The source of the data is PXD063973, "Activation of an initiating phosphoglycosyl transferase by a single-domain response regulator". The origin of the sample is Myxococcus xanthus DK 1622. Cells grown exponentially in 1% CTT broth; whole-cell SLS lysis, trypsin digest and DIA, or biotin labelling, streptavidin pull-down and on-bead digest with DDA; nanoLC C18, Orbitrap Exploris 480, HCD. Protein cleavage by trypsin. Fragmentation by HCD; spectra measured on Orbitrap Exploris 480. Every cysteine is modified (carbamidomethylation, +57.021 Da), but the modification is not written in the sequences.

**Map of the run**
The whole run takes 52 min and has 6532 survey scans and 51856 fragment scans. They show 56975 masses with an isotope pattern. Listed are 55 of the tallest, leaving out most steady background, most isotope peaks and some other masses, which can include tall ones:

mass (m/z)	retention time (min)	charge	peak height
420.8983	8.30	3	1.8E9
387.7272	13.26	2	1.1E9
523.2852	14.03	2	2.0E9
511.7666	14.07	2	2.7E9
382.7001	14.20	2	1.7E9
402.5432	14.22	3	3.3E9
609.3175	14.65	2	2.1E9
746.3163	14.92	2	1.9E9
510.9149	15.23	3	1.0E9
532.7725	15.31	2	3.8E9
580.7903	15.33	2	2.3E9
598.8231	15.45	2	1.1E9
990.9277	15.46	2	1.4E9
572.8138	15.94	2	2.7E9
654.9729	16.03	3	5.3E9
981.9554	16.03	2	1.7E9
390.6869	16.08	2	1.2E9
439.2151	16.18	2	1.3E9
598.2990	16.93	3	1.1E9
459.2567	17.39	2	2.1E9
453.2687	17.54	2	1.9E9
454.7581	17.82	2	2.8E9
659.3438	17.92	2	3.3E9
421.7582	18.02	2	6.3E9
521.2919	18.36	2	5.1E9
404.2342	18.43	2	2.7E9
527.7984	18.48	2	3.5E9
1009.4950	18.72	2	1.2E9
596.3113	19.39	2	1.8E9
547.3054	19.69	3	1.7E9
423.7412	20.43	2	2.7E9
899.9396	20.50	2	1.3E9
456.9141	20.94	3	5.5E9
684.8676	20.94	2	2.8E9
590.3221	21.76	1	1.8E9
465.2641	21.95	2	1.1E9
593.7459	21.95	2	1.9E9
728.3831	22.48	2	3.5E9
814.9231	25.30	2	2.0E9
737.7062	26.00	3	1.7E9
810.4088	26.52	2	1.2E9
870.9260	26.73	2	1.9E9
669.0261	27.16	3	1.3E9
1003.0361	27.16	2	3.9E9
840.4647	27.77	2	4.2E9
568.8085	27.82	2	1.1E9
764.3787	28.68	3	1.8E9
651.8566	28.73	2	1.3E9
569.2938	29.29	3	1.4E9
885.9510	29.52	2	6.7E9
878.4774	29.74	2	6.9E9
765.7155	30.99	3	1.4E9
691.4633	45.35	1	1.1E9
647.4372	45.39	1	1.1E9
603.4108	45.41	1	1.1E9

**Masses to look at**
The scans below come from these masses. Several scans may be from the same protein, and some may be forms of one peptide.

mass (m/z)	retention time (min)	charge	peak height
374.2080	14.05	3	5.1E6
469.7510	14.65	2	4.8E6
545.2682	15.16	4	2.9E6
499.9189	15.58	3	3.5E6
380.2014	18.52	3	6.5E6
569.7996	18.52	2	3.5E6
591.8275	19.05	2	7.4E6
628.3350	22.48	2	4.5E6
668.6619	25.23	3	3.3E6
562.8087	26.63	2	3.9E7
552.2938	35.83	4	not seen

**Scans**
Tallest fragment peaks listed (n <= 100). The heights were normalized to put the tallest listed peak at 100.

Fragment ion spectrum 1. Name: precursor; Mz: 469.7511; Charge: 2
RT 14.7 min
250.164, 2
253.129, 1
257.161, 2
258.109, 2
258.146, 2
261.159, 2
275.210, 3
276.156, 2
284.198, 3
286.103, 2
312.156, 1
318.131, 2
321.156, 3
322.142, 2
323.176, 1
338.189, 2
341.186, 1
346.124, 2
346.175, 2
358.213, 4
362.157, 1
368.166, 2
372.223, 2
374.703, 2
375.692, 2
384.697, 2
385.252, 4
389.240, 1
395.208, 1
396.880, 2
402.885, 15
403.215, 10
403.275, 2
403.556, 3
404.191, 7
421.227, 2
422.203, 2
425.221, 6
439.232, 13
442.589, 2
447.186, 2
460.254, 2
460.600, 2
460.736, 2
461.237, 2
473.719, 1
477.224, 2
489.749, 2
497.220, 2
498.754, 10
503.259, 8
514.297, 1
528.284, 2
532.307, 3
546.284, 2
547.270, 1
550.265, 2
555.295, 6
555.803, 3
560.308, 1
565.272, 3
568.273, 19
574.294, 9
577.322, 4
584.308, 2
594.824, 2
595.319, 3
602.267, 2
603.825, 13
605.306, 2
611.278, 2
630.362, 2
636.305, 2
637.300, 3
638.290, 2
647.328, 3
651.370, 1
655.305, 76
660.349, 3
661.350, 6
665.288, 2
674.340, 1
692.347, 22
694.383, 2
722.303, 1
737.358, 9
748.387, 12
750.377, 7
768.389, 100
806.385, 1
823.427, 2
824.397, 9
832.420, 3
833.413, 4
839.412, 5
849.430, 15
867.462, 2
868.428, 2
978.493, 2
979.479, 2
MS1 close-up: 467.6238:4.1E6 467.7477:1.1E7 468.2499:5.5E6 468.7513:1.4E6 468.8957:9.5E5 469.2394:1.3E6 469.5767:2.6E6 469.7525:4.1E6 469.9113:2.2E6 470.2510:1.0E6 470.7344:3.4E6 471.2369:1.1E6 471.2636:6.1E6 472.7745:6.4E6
Best candidate: AVLSETYR
Confidence: firm, 99%
Protein: Acyl-CoA dehydrogenase (MXAN_4671, Q1D3D6)
Ions assigned: y3+ +TYR 439.232 | y4+ +E 568.273 | y5+ +S 655.305 | y6+ +L 768.389 | y6++ 384.697 | y7+ +V 867.462 | b3+ +AVL 284.198 | y2-NH3+ 321.156 | y3-H2O+ 421.227 | y3-NH3+ 422.203 | y4-H2O+ 550.265 | y5-H2O+ 637.300 | y5-NH3+ 638.290 | y6-H2O+ 750.377 | y6-H2O++ 375.692 | y7-H2O+ 849.430 | y7-H2O++ 425.221 | p-H2O++ 460.736 | p-NH3++ 461.237 | SET internal 318.131
Likely co-fragmented peptide: TFDSTLEK [z=2] - y2+ 276.156 | y3+ 389.240 | y5+ 577.322 | y6+ 692.347 | y7+ 839.412

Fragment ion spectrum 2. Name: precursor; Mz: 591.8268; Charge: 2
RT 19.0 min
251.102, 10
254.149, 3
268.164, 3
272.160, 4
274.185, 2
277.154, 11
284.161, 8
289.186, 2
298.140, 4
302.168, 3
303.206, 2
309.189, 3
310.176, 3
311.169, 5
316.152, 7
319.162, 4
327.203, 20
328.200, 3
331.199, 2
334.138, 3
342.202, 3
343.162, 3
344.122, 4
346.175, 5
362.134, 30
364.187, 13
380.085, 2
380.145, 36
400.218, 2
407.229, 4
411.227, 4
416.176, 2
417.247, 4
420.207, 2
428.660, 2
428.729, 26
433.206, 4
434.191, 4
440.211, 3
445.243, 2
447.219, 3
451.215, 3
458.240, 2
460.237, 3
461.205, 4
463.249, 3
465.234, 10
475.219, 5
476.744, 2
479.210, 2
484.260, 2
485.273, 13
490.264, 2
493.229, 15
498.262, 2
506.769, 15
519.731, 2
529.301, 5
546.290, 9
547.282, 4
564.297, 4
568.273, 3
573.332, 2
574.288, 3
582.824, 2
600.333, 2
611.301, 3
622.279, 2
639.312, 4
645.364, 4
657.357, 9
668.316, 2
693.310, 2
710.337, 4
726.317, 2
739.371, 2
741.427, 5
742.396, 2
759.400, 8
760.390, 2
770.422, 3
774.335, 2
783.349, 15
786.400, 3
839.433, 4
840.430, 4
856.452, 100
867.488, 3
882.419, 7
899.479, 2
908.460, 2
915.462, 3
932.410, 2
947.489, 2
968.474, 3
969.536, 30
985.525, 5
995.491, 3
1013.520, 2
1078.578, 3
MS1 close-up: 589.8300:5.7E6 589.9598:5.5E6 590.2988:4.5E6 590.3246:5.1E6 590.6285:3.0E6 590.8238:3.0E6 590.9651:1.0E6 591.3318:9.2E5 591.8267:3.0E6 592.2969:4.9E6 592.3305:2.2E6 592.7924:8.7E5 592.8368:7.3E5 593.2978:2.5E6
Best candidate: NVLPNVEQAAK
Confidence: firm, 99%
Protein: Acyl-CoA dehydrogenase (MXAN_4671, Q1D3D6)
Ions assigned: y3+ +AAK 289.186 | y4+ +Q 417.247 | y5+ +E 546.290 | y7+ +NV 759.400 | y8+ +P 856.452 | y8++ 428.729 | y9+ +L 969.536 | y9++ 485.273 | b3+ +NVL 327.203 | y3-NH3+ 272.160 | y4-NH3+ 400.218 | y8-NH3+ 839.433 | b3-H2O+ 309.189 | b3-NH3+ 310.176 | b4-NH3+ 407.229 | b9-H2O+ 947.489 | p-H2O++ 582.824 | PNV internal 311.169 | NVE internal 343.162 | PNVE internal 440.211 | PNVEQ internal 568.273 | PNVEQA internal 639.312

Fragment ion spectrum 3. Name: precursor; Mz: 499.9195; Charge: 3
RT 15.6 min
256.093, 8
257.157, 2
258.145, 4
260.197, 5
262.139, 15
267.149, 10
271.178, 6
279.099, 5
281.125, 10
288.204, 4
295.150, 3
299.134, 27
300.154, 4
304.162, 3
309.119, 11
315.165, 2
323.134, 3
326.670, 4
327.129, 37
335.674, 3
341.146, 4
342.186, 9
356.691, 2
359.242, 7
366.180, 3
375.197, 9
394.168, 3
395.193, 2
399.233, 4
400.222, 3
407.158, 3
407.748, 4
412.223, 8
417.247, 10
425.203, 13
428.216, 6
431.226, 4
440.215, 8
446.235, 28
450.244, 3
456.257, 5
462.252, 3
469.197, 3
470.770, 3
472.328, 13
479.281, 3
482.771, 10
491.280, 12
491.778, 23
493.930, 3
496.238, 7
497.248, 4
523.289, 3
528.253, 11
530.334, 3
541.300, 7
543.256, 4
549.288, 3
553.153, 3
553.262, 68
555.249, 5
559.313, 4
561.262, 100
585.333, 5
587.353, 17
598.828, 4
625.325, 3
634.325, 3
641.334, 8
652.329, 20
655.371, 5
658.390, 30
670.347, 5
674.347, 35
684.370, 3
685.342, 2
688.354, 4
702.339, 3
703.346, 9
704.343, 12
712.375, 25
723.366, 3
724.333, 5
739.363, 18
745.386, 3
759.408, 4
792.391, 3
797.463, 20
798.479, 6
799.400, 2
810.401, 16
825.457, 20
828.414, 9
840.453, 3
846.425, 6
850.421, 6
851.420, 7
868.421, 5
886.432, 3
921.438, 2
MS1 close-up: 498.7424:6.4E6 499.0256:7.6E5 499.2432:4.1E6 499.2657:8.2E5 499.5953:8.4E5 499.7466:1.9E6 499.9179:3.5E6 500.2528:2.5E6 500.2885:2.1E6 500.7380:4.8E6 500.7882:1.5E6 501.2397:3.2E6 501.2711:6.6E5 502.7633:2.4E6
Best candidate: EKSTLEASVGAYDK
Confidence: firm, 99%
Protein: Peptide chain release factor 2 (prfB, Q1D377)
Ions assigned: y2+ +DK 262.139 | y3+ +Y 425.203 | y4+ +A 496.238 | y5+ +G 553.262 | y6+ +V 652.329 | y6++ 326.670 | y7+ +S 739.363 | y8+ +A 810.401 | b2+ +EK 258.145 | b5+ +STL 559.313 | b6+ +E 688.354 | b8+ +AS 846.425 | y6-H2O+ 634.325 | y8-H2O+ 792.391 | y9-H2O+ 921.438 | b4-H2O+ 428.216 | b5-H2O+ 541.300 | b6-H2O+ 670.347 | b6-H2O++ 335.674 | b8-H2O+ 828.414 | ASVG internal 315.165 | GAYD internal 407.158

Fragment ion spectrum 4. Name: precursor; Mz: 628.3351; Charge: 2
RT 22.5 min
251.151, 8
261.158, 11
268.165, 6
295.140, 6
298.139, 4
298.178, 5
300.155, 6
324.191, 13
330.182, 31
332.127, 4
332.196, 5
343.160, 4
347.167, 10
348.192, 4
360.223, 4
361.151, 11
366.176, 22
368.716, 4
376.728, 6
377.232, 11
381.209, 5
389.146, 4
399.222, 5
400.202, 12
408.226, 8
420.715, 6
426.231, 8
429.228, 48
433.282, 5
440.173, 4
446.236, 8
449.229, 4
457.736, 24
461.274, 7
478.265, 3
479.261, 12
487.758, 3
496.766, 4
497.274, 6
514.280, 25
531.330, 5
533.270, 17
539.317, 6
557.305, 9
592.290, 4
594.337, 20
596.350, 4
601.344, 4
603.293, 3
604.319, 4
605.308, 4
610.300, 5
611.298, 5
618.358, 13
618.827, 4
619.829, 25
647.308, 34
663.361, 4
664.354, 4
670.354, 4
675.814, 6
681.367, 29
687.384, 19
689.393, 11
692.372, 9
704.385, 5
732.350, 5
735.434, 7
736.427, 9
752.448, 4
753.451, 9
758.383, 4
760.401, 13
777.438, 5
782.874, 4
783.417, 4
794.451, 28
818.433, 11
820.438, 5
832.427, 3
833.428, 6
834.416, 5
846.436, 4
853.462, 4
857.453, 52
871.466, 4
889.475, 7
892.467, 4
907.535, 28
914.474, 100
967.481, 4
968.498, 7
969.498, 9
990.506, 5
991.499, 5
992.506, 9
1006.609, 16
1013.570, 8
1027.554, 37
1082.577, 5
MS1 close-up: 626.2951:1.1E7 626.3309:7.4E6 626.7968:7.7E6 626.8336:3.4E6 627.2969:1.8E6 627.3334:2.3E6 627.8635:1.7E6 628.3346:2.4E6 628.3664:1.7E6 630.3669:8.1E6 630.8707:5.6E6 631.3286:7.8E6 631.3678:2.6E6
Best candidate: EVLGPLNSVGDR
Confidence: firm, 99%
Protein: Acyl-CoA dehydrogenase (MXAN_4671, Q1D3D6)
Ions assigned: y3+ +GDR 347.167 | y4+ +V 446.236 | y5+ +S 533.270 | y6+ +N 647.308 | y7+ +L 760.401 | y8+ +P 857.453 | y8++ 429.228 | y9+ +G 914.474 | y9++ 457.736 | y10+ +L 1027.554 | y10++ 514.280 | b4+ 399.222 | y8-NH3++ 420.715 | y9-NH3++ 449.229 | b3-H2O+ 324.191 | b4-H2O+ 381.209 | b5-H2O+ 478.265 | b9-NH3+ 892.467 | p-NH3++ 619.829 | LGP internal 268.165

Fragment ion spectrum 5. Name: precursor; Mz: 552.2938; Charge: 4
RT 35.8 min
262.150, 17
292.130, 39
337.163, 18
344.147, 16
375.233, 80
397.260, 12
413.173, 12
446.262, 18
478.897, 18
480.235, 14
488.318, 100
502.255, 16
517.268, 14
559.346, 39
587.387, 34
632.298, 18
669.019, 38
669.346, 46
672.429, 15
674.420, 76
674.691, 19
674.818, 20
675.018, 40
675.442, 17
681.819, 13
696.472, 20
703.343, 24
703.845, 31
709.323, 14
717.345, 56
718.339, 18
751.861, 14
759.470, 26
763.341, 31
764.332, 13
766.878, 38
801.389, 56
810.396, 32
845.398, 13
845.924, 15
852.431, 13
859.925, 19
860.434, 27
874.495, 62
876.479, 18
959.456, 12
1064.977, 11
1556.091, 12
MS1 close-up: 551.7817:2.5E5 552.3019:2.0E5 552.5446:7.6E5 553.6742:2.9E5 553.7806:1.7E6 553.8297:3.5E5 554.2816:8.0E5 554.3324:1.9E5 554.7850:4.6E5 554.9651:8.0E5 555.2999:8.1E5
Best candidate: none found

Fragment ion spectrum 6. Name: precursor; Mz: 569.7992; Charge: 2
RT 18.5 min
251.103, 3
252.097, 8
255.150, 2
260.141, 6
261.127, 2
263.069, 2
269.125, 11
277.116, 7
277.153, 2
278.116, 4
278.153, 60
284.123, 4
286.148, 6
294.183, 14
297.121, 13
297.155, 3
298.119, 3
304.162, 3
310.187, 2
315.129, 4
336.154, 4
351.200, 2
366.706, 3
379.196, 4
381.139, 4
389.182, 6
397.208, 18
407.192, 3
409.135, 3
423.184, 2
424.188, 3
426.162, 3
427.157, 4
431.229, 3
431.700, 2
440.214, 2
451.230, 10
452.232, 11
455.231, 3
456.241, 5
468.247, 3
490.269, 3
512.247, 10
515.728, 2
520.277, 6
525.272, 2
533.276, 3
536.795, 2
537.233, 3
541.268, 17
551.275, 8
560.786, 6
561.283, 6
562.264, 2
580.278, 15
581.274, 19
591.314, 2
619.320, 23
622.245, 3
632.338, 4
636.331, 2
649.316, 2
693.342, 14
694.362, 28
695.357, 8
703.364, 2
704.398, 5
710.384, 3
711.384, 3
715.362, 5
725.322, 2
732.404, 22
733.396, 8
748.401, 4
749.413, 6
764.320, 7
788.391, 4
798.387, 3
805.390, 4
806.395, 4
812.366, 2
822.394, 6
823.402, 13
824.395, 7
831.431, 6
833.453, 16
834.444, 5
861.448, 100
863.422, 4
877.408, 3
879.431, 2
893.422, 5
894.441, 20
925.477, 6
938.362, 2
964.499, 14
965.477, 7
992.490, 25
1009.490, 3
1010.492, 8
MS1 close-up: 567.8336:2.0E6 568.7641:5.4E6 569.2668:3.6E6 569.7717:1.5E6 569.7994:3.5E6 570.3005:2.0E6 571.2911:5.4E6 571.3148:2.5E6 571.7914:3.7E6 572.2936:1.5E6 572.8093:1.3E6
Best candidate: GRLYELEMK
Confidence: firm, 99%
Protein: Peptide chain release factor 2 (prfB, Q1D377)
Ions assigned: y2+ +MK 278.153 | y3+ +E 407.192 | y4+ +L 520.277 | y5+ +E 649.316 | y7+ +LY 925.477 | b4+ 490.269 | b5+ +E 619.320 | b6+ +L 732.404 | b6++ 366.706 | b7+ +E 861.448 | b7++ 431.229 | b8+ +M 992.490 | y2-H2O+ 260.141 | y2-NH3+ 261.127 | y3-H2O+ 389.182 | b3-NH3+ 310.187 | a7+ 833.453 | a8+ 964.499 | p-H2O++ 560.786 | p-NH3++ 561.283

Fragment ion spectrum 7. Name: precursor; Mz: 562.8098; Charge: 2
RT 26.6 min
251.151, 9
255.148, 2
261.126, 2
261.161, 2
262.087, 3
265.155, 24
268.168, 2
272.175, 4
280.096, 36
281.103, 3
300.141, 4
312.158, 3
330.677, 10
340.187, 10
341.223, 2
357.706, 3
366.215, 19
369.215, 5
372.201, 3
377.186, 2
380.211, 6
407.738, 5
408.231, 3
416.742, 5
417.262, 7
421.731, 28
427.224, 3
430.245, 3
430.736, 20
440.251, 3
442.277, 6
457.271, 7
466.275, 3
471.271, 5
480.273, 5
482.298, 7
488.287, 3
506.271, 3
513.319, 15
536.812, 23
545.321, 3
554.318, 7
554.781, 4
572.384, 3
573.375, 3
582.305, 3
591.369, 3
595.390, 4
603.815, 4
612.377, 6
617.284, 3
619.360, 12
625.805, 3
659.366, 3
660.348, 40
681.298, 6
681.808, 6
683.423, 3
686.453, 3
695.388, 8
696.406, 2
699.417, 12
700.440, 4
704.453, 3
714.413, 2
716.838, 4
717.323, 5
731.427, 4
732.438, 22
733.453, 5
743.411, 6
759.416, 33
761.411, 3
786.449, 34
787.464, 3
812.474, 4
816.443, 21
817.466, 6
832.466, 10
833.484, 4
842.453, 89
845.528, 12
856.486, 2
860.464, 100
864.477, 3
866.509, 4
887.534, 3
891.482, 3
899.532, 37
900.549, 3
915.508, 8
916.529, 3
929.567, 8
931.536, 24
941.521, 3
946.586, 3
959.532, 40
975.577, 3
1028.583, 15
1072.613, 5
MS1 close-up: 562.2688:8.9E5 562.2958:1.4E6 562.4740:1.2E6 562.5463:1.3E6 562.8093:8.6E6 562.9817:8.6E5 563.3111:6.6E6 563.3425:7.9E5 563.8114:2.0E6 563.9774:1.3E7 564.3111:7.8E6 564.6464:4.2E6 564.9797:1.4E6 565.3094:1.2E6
Best candidate: HLPTGIIITC
Confidence: tentative, 55%
Also possible: something else - tentative, 45%
Protein: Peptide chain release factor 2 (prfB, Q1D377), if the peptide is right
Ions assigned: y2+ +TC 280.096 | b2+ +HL 251.151 | b5+ +PTG 506.271 | b6+ +I 619.360 | b7+ +I 732.438 | b8+ +I 845.528 | b9+ +T 946.586 | y2-H2O+ 262.087 | y7-H2O+ 759.416 | a7+ 704.453

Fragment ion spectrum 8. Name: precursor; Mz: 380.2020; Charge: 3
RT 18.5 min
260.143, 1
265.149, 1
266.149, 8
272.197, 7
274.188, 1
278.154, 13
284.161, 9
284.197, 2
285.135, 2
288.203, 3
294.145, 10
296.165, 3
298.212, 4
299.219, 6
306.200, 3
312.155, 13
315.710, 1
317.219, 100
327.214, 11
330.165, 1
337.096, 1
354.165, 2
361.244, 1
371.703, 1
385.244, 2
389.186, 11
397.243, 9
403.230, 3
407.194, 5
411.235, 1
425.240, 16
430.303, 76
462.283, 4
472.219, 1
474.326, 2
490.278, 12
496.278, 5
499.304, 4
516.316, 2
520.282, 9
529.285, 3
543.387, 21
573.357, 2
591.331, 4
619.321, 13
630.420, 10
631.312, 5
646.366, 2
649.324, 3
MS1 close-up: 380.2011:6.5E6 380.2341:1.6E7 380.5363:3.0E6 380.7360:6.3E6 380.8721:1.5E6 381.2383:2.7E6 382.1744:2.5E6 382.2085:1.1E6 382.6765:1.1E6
The same neutral mass as scan 6, at another charge and at about the same time. Shared peaks include that scan's b4+, b5+, y2+, y3+, y4+ and y5+.
Best candidate: GRLYELEMK
Confidence: firm, 99%
Protein: Peptide chain release factor 2 (prfB, Q1D377)
Ions assigned: y2+ +MK 278.154 | y3+ +E 407.194 | y4+ +L 520.282 | y5+ +E 649.324 | b3+ +GRL 327.214 | b4+ +Y 490.278 | b5+ +E 619.321 | y2-H2O+ 260.143 | y3-H2O+ 389.186 | y5-H2O+ 631.312 | a3+ 299.219 | a4+ 462.283

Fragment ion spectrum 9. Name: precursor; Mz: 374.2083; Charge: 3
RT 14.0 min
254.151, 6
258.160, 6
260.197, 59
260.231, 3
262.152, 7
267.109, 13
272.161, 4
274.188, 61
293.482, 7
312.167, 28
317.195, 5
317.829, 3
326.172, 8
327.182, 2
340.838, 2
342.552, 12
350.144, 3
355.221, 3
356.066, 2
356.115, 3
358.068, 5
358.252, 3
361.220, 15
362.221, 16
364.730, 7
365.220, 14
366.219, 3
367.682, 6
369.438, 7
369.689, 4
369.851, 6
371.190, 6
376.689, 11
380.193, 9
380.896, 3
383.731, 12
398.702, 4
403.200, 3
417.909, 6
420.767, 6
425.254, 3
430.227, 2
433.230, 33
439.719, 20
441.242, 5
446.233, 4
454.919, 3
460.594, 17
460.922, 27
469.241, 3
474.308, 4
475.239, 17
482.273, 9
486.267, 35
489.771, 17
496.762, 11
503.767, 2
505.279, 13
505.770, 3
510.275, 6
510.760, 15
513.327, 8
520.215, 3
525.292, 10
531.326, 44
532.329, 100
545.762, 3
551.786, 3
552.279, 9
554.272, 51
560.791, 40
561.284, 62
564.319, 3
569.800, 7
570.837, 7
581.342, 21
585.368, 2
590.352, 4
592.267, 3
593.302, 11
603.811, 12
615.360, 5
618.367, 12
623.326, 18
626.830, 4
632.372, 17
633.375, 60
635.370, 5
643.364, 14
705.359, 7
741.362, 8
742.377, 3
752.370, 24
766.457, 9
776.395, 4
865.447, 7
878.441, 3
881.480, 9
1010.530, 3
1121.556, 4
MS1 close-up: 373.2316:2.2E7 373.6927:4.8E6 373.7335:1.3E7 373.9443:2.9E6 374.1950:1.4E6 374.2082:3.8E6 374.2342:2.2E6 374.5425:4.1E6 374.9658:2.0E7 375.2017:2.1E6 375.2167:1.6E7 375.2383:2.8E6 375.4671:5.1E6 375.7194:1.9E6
Best candidate: AAIIEHPDVR
Confidence: firm, 99%
Protein: Acyl-CoA dehydrogenase (MXAN_4671, Q1D3D6)
Ions assigned: y2+ +VR 274.188 | y4+ +PD 486.267 | y5+ +H 623.326 | y5++ 312.167 | y6+ +E 752.370 | y6++ 376.689 | y7+ +I 865.447 | y7++ 433.230 | y8++ +I 489.771 | y9++ +A 525.292 | y4-NH3+ 469.241 | y6-H2O++ 367.682 | HPD internal 350.144 | IEH internal 380.193

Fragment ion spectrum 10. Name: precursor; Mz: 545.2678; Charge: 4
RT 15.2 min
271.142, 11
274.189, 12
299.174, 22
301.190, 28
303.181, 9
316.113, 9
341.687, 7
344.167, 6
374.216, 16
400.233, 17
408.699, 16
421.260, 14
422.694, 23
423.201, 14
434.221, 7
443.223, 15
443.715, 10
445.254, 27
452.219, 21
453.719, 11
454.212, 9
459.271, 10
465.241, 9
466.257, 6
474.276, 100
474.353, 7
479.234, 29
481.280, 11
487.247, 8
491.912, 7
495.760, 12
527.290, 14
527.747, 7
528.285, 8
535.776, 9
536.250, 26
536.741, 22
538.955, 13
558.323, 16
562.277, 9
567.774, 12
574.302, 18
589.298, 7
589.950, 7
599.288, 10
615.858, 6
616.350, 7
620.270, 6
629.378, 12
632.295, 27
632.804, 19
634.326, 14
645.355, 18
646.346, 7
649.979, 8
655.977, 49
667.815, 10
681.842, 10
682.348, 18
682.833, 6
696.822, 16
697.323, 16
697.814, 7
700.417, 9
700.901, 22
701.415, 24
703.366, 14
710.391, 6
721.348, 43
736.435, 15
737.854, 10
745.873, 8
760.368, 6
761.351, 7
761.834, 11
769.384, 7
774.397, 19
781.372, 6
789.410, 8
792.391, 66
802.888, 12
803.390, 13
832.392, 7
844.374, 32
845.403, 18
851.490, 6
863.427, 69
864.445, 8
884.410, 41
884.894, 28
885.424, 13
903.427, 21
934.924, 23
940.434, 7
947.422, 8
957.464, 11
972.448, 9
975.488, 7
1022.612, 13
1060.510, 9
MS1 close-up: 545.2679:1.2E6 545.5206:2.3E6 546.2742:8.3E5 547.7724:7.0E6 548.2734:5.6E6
Best candidate: LVPTYAQAHHIDEEEAAQR
Confidence: firm, 99%
Protein: Uncharacterized protein (MXAN_6023, Q1CZL5)
Ions assigned: y2+ +QR 303.181 | y3+ +A 374.216 | y4+ +A 445.254 | y5+ +E 574.302 | y7+ +EE 832.392 | y8+ +D 947.422 | y9+ +I 1060.510 | y10++ +H 599.288 | y11++ +H 667.815 | y15++ 884.410 | y15+++ 589.950 | y16++ +T 934.924 | y17+++ +P 655.977 | b6+ 645.355 | b11++ 616.350 | b14++ +DEE 802.888 | b14++ M+1 803.390

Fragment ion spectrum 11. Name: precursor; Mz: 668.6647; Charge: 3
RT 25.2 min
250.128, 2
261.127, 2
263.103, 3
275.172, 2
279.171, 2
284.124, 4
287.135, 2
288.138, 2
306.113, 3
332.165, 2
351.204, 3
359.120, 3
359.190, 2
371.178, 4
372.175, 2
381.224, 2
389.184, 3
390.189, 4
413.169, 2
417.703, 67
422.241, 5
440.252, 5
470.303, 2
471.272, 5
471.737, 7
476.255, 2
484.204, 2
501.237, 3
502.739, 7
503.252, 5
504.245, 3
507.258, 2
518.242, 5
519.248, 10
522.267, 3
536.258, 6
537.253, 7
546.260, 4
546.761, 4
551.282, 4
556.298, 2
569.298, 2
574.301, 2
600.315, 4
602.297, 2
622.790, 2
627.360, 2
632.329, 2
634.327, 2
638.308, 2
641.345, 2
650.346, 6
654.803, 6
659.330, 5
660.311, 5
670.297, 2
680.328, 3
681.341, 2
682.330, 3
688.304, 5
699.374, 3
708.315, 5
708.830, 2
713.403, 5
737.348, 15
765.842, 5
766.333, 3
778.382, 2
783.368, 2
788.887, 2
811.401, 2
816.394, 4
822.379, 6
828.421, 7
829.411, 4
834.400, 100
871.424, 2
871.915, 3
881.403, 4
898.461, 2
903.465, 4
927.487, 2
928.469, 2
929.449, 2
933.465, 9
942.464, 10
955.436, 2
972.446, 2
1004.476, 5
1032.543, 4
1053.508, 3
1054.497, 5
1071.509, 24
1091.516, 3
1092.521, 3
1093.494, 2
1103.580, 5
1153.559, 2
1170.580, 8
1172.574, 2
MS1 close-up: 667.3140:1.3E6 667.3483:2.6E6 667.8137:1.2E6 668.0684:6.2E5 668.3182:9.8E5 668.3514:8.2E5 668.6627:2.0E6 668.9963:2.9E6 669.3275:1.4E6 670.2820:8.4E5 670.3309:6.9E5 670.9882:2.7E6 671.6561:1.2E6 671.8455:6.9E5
Best candidate: GWKVEINDEVPGEEAGFK
Confidence: firm, 98%
Protein: Peptide chain release factor 2 (prfB, Q1D377)
Ions assigned: y3+ +GFK 351.204 | y4+ +A 422.241 | y5+ +E 551.282 | y6+ +E 680.328 | y7+ +G 737.348 | y8+ +P 834.400 | y8++ 417.703 | y9+ +V 933.465 | b4+ 471.272 | b5+ +E 600.315 | b6+ +I 713.403 | b8+ +ND 942.464 | b8++ 471.737 | b9+ +E 1071.509 | b9++ 536.258 | b10+ +V 1170.580 | b11++ +P 634.327 | b17++ 929.449 | y8-H2O+ 816.394 | b9-H2O+ 1053.508 | b9-NH3+ 1054.497 | b10-NH3+ 1153.559 | b14-NH3++ 783.368 | PGE internal 284.124 | NDE internal 359.120 | PGEE internal 413.169 | PGEEA internal 484.204
Likely co-fragmented peptide: SM(ox)AVDLAMEVAGK [z=2] - y3+ 275.172 | b3+ 306.113 | y10+ 1032.543 | y11+ 1103.580

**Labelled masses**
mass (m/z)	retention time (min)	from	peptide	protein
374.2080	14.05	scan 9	AAIIEHPDVR	Acyl-CoA dehydrogenase (Q1D3D6)
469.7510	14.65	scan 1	AVLSETYR	Acyl-CoA dehydrogenase (Q1D3D6)
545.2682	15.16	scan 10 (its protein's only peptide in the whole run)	LVPTYAQAHHIDEEEAAQR	Uncharacterized protein (Q1CZL5) (rests on one peptide)
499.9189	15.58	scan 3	EKSTLEASVGAYDK	prfB
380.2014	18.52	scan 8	GRLYELEMK	prfB
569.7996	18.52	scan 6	GRLYELEMK	prfB
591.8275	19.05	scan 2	NVLPNVEQAAK	Acyl-CoA dehydrogenase (Q1D3D6)
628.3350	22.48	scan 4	EVLGPLNSVGDR	Acyl-CoA dehydrogenase (Q1D3D6)
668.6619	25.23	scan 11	GWKVEINDEVPGEEAGFK	prfB
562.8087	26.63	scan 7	HLPTGIIITC (uncertain)	prfB, if the peptide is right
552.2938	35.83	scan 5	unassigned	-

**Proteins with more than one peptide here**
- Scans 1, 2, 4 and 9: 4 peptides of Acyl-CoA dehydrogenase (MXAN_4671, Q1D3D6). These scans cover residues 44-51, 55-66, 345-354 and 584-594 of its 614 residues.
- Scans 3, 6, 8 and 11: 3 peptides of Peptide chain release factor 2 (prfB, Q1D377). These scans cover residues 57-70, 158-175 and 291-299 of its 373 residues. Scan 7 may belong here too.